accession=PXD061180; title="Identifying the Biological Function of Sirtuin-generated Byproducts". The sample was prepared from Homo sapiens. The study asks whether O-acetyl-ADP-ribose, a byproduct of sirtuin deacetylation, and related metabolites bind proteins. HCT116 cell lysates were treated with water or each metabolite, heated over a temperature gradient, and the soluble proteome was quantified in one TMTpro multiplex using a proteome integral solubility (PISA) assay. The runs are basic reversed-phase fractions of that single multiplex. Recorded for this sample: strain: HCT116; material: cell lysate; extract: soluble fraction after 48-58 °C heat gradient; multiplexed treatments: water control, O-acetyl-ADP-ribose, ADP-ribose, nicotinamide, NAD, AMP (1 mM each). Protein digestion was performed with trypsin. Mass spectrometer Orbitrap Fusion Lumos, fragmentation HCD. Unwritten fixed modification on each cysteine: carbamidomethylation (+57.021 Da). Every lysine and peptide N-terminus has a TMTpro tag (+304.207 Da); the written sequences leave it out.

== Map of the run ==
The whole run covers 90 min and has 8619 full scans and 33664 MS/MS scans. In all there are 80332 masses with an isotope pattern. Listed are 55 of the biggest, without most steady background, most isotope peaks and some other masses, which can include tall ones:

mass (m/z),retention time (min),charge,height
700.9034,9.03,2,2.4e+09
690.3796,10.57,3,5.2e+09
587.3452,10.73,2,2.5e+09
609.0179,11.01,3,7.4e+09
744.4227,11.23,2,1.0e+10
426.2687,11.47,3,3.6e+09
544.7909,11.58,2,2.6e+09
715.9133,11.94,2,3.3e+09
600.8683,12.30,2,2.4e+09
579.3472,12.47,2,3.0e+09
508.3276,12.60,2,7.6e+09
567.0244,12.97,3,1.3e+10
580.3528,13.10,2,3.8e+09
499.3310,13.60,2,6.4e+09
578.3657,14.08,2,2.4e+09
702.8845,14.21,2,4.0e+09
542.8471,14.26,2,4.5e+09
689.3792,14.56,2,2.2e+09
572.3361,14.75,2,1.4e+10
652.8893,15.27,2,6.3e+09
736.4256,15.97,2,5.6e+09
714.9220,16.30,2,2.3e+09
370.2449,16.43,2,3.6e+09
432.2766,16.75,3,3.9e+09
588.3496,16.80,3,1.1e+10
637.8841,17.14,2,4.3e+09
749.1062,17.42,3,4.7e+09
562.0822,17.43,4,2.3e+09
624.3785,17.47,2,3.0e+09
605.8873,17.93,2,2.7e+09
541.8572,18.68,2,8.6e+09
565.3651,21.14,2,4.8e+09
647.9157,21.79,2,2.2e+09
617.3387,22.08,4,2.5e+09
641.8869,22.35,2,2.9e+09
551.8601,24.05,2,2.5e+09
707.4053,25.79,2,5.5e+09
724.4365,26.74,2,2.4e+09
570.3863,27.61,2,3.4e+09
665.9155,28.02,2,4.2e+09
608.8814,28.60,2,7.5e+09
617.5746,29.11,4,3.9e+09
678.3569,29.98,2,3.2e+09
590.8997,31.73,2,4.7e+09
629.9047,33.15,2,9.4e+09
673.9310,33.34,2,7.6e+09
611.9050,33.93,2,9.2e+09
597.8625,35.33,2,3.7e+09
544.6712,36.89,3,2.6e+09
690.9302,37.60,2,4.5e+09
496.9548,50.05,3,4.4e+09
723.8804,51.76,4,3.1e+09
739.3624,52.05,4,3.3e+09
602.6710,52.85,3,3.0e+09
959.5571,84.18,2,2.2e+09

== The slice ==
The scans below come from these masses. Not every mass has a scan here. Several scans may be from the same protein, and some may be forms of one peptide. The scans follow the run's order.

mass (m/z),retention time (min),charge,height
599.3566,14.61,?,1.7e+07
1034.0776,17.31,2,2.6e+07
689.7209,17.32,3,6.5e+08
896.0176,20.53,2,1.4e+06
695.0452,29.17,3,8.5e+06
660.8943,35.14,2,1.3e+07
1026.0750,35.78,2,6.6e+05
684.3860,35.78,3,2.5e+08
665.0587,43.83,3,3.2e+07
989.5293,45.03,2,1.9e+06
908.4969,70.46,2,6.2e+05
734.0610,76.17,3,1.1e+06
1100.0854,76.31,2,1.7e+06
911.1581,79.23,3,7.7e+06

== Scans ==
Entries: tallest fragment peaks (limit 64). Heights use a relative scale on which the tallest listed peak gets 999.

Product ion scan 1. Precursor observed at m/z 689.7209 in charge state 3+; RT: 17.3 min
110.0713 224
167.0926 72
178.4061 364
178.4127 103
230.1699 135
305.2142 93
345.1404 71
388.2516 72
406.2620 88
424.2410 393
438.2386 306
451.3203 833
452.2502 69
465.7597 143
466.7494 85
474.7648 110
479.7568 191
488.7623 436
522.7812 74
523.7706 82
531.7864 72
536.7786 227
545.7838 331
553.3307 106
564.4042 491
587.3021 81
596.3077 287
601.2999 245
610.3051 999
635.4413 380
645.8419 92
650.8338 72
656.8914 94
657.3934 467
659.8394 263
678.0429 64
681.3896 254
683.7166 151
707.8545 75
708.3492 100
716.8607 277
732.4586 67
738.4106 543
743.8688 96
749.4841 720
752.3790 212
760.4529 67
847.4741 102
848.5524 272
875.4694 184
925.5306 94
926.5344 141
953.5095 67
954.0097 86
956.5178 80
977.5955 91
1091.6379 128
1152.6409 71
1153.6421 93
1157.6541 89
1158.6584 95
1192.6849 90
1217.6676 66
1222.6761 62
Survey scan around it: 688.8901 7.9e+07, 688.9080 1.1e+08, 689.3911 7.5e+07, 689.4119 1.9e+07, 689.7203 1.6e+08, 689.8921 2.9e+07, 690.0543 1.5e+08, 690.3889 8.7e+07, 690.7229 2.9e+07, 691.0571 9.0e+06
ID: TFQGHTNEVNAIK (confident, 99%)
Peak annotations:
mz,ion
451.3203,y1 +K
564.4042,y2 +I
635.4413,y3 +A
749.4841,y4 +N
848.5524,y5 +V
977.5955,y6 +E
1091.6379,y7 +N
1192.6849,y8 +T
406.2620,b1 +T
553.3307,b2 +F
681.3896,b3 +Q
738.4106,b4 +G
875.4694,b5 +H
438.2386,b5++
488.7623,b6++ +T
545.7838,b7++ +N
610.3051,b8++ +E
659.8394,b9++ +V
716.8607,b10++ +N
752.3790,b11++ +A
732.4586,y4-NH3
479.7568,b6-H2O++
536.7786,b7-H2O++
601.2999,b8-H2O++
650.8338,b9-H2O++
707.8545,b10-H2O++
708.3492,b10-NH3++
743.8688,b11-NH3++
847.4741,a5
683.7166,parent-H2O+++
345.1404,TNE internal
110.0713,immonium H
305.2142,tag ion

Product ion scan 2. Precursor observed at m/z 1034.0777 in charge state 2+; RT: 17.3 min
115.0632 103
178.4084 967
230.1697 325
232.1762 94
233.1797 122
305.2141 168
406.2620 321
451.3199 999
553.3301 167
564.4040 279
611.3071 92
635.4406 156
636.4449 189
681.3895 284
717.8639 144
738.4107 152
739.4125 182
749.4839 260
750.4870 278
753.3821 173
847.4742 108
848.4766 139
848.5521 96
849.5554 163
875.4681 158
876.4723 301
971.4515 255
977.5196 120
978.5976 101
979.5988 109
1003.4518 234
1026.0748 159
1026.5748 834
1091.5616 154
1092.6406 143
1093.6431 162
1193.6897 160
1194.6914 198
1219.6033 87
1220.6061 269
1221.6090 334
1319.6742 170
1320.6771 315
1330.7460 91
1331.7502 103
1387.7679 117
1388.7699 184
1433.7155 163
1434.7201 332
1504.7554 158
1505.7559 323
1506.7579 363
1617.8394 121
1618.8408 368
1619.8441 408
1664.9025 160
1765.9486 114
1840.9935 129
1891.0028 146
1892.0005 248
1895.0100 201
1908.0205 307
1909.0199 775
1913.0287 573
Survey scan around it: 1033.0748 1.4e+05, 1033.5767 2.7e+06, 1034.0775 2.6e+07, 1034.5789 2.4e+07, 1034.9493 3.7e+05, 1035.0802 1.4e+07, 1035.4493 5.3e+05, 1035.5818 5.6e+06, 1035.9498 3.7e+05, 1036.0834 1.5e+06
The same neutral mass as scan 1, at another charge and at about the same time. Recurring here: scan 1's b3, b4, b5, y1, y2, y3, y4 and y5.
ID: TFQGHTNEVNAIK (confident, 99%)
Peak annotations:
mz,ion
451.3199,y1 +K
564.4040,y2 +I
635.4406,y3 +A
749.4839,y4 +N
848.5521,y5 +V
406.2620,b1 +T
553.3301,b2 +F
681.3895,b3 +Q
738.4107,b4 +G
875.4681,b5 +H
1219.6033,b8 +TNE
847.4742,a5
305.2141,tag ion

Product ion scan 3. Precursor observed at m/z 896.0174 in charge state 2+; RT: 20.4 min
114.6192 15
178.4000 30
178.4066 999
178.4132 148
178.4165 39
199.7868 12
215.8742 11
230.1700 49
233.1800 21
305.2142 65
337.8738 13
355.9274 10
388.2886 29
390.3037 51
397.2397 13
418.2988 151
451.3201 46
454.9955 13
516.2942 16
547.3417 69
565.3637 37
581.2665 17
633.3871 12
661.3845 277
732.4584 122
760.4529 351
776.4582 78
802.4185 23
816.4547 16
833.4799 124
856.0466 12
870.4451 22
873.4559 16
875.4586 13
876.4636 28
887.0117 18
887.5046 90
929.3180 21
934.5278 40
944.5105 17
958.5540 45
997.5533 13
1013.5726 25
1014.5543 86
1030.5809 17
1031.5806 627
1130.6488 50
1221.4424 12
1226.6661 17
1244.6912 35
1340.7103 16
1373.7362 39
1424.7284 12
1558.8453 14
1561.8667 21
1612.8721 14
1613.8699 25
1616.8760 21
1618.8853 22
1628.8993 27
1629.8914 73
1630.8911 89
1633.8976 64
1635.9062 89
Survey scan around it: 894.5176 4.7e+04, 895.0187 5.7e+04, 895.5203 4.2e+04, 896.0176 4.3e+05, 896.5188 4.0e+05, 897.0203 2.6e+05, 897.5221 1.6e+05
ID: IENVPTGPNNK (confident, 99%)
Peak annotations:
mz,ion
451.3201,y1 +K
565.3637,y2 +N
776.4582,y4 +PN
833.4799,y5 +G
934.5278,y6 +T
1031.5806,y7 +P
516.2942,y7++
1130.6488,y8 +V
1244.6912,y9 +N
1373.7362,y10 +E
418.2988,b1 +I
547.3417,b2 +E
661.3845,b3 +N
760.4529,b4 +V
958.5540,b6 +PT
1226.6661,b9 +GPN
1340.7103,b10 +N
816.4547,y5-NH3
1013.5726,y7-H2O
1014.5543,y7-NH3
390.3037,a1
633.3871,a3
732.4584,a4
887.0117,parent-H2O++
887.5046,parent-NH3++
581.2665,PTGPNN internal
305.2142,tag ion

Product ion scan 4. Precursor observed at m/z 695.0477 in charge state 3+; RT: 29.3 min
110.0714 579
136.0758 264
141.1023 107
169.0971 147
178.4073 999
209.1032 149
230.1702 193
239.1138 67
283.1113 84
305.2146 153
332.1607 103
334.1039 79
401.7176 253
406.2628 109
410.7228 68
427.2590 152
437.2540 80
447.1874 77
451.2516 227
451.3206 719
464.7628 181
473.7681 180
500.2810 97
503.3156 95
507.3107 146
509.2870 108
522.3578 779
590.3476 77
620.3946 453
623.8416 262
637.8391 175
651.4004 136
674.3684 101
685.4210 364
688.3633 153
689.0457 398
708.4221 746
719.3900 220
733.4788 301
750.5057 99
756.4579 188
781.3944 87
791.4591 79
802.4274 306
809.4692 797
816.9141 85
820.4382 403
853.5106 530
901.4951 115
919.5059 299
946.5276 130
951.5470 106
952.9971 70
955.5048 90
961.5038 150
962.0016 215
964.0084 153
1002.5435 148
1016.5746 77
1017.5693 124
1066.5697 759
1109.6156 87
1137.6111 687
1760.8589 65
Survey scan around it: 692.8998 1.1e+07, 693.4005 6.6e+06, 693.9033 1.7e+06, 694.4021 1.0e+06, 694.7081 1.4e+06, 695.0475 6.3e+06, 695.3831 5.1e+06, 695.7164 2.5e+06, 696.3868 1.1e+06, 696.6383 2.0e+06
ID: TTIIW(+31.99)DAHTGEAK (fairly confident, 90%)
Peak annotations:
mz,ion
451.3206,y1 +K
522.3578,y2 +A
651.4004,y3 +E
708.4221,y4 +G
809.4692,y5 +T
946.5276,y6 +H
473.7681,y6++
1017.5693,y7 +A
509.2870,y7++
406.2628,b1 +T
507.3107,b2 +T
620.3946,b3 +I
733.4788,b4 +I
951.5470,b5 +W(+31.99)
1066.5697,b6 +D
1137.6111,b7 +A
637.8391,b8++ +H
688.3633,b9++ +T
781.3944,b11++ +GE
816.9141,b12++ +A
791.4591,y5-H2O
464.7628,y6-H2O++
500.2810,y7-H2O++
1109.6156,a7
689.0457,parent-H2O+++
209.1032,AH internal
239.1138,HT internal
332.1607,IW(+31.99) internal
334.1039,W(+31.99)D internal
447.1874,IW(+31.99)D internal
110.0714,immonium H
305.2146,tag ion

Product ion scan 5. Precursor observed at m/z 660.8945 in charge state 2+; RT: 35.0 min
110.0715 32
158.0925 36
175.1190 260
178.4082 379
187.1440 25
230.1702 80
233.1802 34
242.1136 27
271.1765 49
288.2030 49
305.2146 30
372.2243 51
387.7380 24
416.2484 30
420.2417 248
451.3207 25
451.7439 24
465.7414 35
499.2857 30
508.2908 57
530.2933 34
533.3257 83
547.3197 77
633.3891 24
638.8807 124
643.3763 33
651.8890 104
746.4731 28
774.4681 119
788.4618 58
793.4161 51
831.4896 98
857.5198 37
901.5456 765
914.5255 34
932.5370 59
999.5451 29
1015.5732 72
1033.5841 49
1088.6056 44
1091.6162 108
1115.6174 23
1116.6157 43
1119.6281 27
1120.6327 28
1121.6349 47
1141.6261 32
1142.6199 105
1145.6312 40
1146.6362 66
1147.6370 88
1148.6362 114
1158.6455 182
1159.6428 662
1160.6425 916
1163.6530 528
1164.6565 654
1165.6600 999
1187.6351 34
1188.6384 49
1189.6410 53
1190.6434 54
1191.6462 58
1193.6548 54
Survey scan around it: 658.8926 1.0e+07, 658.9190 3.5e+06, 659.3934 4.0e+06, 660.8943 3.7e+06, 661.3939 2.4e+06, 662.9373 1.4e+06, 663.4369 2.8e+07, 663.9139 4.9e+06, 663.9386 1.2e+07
ID: DLQIGTTLR (confident, 99%)
Peak annotations:
mz,ion
175.1190,y1 +R
288.2030,y2 +L
547.3197,y5 +GTT
788.4618,y7 +QI
901.5456,y8 +L
420.2417,b1 +D
533.3257,b2 +L
774.4681,b4 +QI
831.4896,b5 +G
932.5370,b6 +T
1033.5841,b7 +T
158.0925,y1-NH3
271.1765,y2-NH3
372.2243,y3-NH3
530.2933,y5-NH3
643.3763,b3-H2O
914.5255,b6-H2O
1015.5732,b7-H2O
633.3891,a3
746.4731,a4
651.8890,parent-H2O++
305.2146,tag ion

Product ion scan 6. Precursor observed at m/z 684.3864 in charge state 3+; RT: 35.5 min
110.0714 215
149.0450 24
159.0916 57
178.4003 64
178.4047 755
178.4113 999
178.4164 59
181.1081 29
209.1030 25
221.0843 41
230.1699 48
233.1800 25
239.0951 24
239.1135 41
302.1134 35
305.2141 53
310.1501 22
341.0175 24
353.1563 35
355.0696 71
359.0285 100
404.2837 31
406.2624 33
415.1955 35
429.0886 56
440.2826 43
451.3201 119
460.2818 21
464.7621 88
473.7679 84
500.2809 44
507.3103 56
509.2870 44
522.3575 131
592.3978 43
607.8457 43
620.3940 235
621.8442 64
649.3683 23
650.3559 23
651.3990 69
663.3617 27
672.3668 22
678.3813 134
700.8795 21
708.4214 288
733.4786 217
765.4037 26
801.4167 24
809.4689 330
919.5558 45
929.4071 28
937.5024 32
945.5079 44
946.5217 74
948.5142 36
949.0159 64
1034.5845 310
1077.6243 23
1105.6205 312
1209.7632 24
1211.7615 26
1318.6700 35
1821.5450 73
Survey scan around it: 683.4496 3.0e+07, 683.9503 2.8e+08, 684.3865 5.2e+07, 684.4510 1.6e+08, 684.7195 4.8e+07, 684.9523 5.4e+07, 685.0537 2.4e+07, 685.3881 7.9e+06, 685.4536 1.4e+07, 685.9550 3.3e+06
Compared with scan 4, the neutral mass is about 31.98 Da lighter. The peaks in common include that scan's y1, y2, y3, y4, y5, y6, y6++ and y7++. Moved by the same mass, divided by the ion's charge: scan 4's b5 to 919.5558, b6 to 1034.5845, b7 to 1105.6205, b8++ to 621.8442, b9++ to 672.3668.
ID: TTIIWDAHTGEAK (confident, 99%)
Peak annotations:
mz,ion
451.3201,y1 +K
522.3575,y2 +A
651.3990,y3 +E
708.4214,y4 +G
809.4689,y5 +T
946.5217,y6 +H
473.7679,y6++
509.2870,y7++ +A
1318.6700,y9 +WD
406.2624,b1 +T
507.3103,b2 +T
620.3940,b3 +I
733.4786,b4 +I
919.5558,b5 +W
1034.5845,b6 +D
1105.6205,b7 +A
621.8442,b8++ +H
672.3668,b9++ +T
700.8795,b10++ +G
765.4037,b11++ +E
464.7621,y6-H2O++
500.2809,y7-H2O++
663.3617,b9-H2O++
592.3978,a3
1077.6243,a7
678.3813,parent-H2O+++
181.1081,AH-CO internal
209.1030,AH internal
239.1135,HT internal
302.1134,WD internal
310.1501,AHT internal
415.1955,IWD internal
110.0714,immonium H
159.0916,immonium W
305.2141,tag ion

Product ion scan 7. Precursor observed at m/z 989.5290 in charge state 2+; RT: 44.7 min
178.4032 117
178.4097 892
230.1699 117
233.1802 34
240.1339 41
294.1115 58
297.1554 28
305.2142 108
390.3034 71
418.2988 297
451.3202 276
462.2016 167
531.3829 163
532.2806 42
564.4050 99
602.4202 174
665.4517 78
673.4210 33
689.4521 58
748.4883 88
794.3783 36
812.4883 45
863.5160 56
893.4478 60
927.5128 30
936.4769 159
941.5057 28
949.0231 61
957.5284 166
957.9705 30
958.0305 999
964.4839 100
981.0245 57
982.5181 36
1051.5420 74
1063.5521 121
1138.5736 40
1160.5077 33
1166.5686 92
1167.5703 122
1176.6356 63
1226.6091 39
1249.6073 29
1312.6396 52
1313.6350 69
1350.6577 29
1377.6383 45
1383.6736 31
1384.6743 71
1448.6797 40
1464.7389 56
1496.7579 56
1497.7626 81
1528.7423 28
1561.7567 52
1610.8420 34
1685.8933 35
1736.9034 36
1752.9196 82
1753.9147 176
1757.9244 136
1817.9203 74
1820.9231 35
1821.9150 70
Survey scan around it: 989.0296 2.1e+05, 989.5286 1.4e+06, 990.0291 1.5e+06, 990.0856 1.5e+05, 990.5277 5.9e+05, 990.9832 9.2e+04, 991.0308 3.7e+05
ID: LLASCSDDM(+15.99)TLK (confident, 99%)
Peak annotations:
mz,ion
451.3202,y1 +K
564.4050,y2 +L
665.4517,y3 +T
812.4883,y4 +M(+15.99)
927.5128,y5 +D
418.2988,b1 +L
531.3829,b2 +L
602.4202,b3 +A
689.4521,b4 +S
1051.5420,b7 +CSD
1166.5686,b8 +D
748.4883,y4-CH4SO
863.5160,y5-CH4SO
1312.6396,y9-CH4SO
1383.6736,y10-CH4SO
1496.7579,y11-CH4SO
1249.6073,b9-CH4SO
1350.6577,b10-CH4SO
390.3034,a1
1138.5736,a8
957.5284,parent-CH4SO++
305.2142,tag ion
1167.5703,b8 iso1
1313.6350,y9-CH4SO iso1
1497.7626,y11-CH4SO iso1

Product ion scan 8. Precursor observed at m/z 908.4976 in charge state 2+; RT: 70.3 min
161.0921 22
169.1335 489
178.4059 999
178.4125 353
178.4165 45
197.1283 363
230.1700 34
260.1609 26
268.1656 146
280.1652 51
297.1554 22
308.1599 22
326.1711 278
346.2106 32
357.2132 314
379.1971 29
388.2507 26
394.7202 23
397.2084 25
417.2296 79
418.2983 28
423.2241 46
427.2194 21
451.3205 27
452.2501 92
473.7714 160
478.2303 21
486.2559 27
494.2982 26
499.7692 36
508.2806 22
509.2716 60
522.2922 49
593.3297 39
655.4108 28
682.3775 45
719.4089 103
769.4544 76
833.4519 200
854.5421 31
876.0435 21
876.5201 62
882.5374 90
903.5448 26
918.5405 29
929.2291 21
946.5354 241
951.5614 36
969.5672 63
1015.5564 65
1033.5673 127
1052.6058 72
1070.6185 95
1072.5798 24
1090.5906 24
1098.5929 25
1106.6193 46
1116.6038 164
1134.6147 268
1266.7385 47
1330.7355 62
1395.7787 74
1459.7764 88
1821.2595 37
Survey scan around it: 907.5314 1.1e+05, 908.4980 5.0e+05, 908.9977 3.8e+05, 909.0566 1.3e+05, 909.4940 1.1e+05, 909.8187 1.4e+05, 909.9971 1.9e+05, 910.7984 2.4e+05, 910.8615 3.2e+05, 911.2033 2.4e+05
ID: M(+15.99)GPLNISTPVEPVAA (confident, 99%)
Peak annotations:
mz,ion
161.0921,y2 +AA
260.1609,y3 +V
357.2132,y4 +P
486.2559,y5 +E
682.3775,y7 +PV
452.2501,b1 +M(+15.99)
509.2716,b2 +G
719.4089,b4 +PL
833.4519,b5 +N
946.5354,b6 +I
1033.5673,b7 +S
1134.6147,b8 +T
1330.7355,b10 +PV
1459.7764,b11 +E
655.4108,b4-CH4SO
769.4544,b5-CH4SO
882.5374,b6-CH4SO
969.5672,b7-CH4SO
1015.5564,b7-H2O
1070.6185,b8-CH4SO
1116.6038,b8-H2O
1266.7385,b10-CH4SO
1395.7787,b11-CH4SO
918.5405,a6
1106.6193,a8
268.1656,GPL internal
308.1599,PVE-H2O internal
326.1711,PVE internal
397.2084,EPVA internal
423.2241,PVEP internal
427.2194,TPVE internal
522.2922,PVEPV internal
593.3297,PVEPVA internal

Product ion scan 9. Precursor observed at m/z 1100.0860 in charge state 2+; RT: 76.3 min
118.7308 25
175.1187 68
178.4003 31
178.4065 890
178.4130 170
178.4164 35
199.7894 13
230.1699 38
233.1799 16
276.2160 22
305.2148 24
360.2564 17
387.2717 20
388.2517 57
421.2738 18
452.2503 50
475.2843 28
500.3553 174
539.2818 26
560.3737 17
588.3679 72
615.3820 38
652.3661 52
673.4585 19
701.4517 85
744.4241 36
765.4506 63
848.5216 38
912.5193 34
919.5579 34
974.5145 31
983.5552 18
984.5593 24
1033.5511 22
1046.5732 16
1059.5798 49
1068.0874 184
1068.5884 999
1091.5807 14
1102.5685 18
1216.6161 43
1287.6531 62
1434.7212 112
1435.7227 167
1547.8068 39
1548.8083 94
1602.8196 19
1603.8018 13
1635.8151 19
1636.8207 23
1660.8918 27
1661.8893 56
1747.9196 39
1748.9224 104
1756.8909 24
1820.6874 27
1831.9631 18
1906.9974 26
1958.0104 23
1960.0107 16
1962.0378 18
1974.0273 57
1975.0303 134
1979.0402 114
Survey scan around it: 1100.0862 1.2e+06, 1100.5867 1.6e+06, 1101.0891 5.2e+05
ID: M(+15.99)SLIFANQTEEDILVR (confident, 99%)
Peak annotations:
mz,ion
175.1187,y1 +R
387.2717,y3 +LV
500.3553,y4 +I
615.3820,y5 +D
744.4241,y6 +E
974.5145,y8 +TE
1102.5685,y9 +Q
1216.6161,y10 +N
1287.6531,y11 +A
1434.7212,y12 +F
1547.8068,y13 +I
1660.8918,y14 +L
1747.9196,y15 +S
452.2503,b1 +M(+15.99)
539.2818,b2 +S
652.3661,b3 +L
765.4506,b4 +I
912.5193,b5 +F
983.5552,b6 +A
475.2843,b2-CH4SO
588.3679,b3-CH4SO
701.4517,b4-CH4SO
848.5216,b5-CH4SO
919.5579,b6-CH4SO
1635.8151,b12-CH4SO
1068.0874,parent-CH4SO++
1091.5807,parent-NH3++
305.2148,tag ion
1435.7227,y12 iso1
1636.8207,b12-CH4SO iso1

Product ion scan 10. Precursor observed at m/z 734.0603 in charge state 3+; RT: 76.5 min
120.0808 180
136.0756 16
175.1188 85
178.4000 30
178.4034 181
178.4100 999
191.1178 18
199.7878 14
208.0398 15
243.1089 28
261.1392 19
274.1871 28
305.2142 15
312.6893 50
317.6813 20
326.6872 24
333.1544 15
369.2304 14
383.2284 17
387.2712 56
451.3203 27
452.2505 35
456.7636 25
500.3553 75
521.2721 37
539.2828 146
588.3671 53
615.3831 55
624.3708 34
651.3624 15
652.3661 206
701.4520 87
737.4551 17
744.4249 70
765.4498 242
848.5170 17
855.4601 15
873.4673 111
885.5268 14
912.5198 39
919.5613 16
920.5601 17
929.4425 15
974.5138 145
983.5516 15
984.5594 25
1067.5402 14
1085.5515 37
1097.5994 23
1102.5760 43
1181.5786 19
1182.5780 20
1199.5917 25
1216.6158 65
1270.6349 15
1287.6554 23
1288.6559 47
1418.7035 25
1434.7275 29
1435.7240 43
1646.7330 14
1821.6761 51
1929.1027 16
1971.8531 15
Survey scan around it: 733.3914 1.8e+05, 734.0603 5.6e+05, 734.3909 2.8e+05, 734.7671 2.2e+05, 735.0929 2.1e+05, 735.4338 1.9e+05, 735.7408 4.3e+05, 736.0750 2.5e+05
ID: M(+15.99)SLIFANQTEEDILVR isolated at M+1 (confident, 99%)
Peak annotations:
mz,ion
175.1188,y1 +R
274.1871,y2 +V
387.2712,y3 +L
500.3553,y4 +I
615.3831,y5 +D
744.4249,y6 +E
873.4673,y7 +E
974.5138,y8 +T
1102.5760,y9 +Q
1216.6158,y10 +N
1287.6554,y11 +A
1434.7275,y12 +F
452.2505,b1 +M(+15.99)
539.2828,b2 +S
652.3661,b3 +L
765.4498,b4 +I
912.5198,b5 +F
983.5516,b6 +A
1097.5994,b7 +N
855.4601,y7-H2O
1085.5515,y9-NH3
1199.5917,y10-NH3
1270.6349,y11-NH3
521.2721,b2-H2O
588.3671,b3-CH4SO
701.4520,b4-CH4SO
848.5170,b5-CH4SO
919.5613,b6-CH4SO
624.3708,a3
737.4551,a4
243.1089,NQ internal
333.1544,FAN internal
120.0808,immonium F
305.2142,tag ion
920.5601,b6-CH4SO iso1
984.5594,b6 iso1
1288.6559,y11 iso1
1435.7240,y12 iso1

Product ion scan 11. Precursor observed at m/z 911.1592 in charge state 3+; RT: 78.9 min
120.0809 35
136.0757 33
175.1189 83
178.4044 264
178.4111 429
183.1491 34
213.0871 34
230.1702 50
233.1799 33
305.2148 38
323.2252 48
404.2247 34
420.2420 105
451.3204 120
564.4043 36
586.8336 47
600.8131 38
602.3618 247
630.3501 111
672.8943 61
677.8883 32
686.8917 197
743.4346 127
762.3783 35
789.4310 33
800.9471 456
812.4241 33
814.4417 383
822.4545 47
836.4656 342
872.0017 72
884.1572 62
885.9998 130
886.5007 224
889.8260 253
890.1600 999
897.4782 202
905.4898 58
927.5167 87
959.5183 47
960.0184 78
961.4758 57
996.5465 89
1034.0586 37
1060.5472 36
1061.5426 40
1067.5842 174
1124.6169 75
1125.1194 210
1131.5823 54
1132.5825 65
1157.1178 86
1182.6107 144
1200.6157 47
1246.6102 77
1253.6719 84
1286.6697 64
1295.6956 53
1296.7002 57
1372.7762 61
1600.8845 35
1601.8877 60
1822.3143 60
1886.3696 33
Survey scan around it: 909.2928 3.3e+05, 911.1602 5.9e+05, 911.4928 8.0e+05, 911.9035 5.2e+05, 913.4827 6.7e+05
ID: DGRPIESLSLIDAVM(+15.99)PDVVQTR (confident, 99%)
Peak annotations:
mz,ion
175.1189,y1 +R
404.2247,y3 +QT
602.3618,y5 +VV
814.4417,y7 +PD
961.4758,y8 +M(+15.99)
1060.5472,y9 +V
1131.5823,y10 +A
1246.6102,y11 +D
420.2420,b1 +D
586.8336,b8++
630.3501,b9++ +S
1372.7762,b10 +L
686.8917,b10++
743.4346,b11++ +I
1600.8845,b12 +D
800.9471,b12++
836.4656,b13++ +A
885.9998,b14++ +V
959.5183,b15++ +M(+15.99)
897.4782,y8-CH4SO
996.5465,y9-CH4SO
1067.5842,y10-CH4SO
1182.6107,y11-CH4SO
1295.6956,y12-CH4SO
677.8883,b10-H2O++
889.8260,parent-CH4SO+++
905.4898,parent-NH3+++
305.2148,tag ion
886.5007,b14++ iso1
960.0184,b15++ iso1
1061.5426,y9 iso1
1132.5825,y10 iso1
1296.7002,y12-CH4SO iso1
1601.8877,b12 iso1

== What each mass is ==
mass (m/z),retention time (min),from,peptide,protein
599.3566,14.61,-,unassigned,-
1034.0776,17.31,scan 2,TFQGHTNEVNAIK,TBL1XR1 (or a close relative)
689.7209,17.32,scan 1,TFQGHTNEVNAIK,TBL1XR1 (or a close relative)
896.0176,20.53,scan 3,IENVPTGPNNK,PPIH
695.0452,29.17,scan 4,TTIIW(+31.99)DAHTGEAK,TBL1XR1 (or a close relative)
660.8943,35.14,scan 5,DLQIGTTLR,USP8
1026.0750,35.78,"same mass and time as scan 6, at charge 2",TTIIWDAHTGEAK,TBL1XR1 (or a close relative)
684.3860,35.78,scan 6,TTIIWDAHTGEAK,TBL1XR1 (or a close relative)
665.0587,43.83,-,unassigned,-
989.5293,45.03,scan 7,LLASCSDDM(+15.99)TLK,TBL1XR1 (or a close relative)
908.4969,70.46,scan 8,M(+15.99)GPLNISTPVEPVAA,USP8
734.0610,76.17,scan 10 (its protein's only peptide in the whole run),M(+15.99)SLIFANQTEEDILVR isolated at M+1,CYB5R2 (rests on one peptide)
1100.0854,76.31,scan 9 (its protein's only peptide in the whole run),M(+15.99)SLIFANQTEEDILVR,CYB5R2 (rests on one peptide)
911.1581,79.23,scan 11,DGRPIESLSLIDAVM(+15.99)PDVVQTR,TBL1XR1 (or a close relative)

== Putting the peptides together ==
- Scans 1, 2, 4, 6, 7 and 11: 4 peptides of F-box-like/WD repeat-containing protein TBL1XR1 (TBL1XR1, Q9BZK7). These scans cover residues 74-95, 289-301, 344-356 and 363-374 of its 514 residues. Each could also come from a close relative.
- Scans 5 and 8: 2 peptides of Ubiquitin carboxyl-terminal hydrolase 8 (USP8, P40818). These scans cover residues 267-275 and 372-386 of its 1118 residues.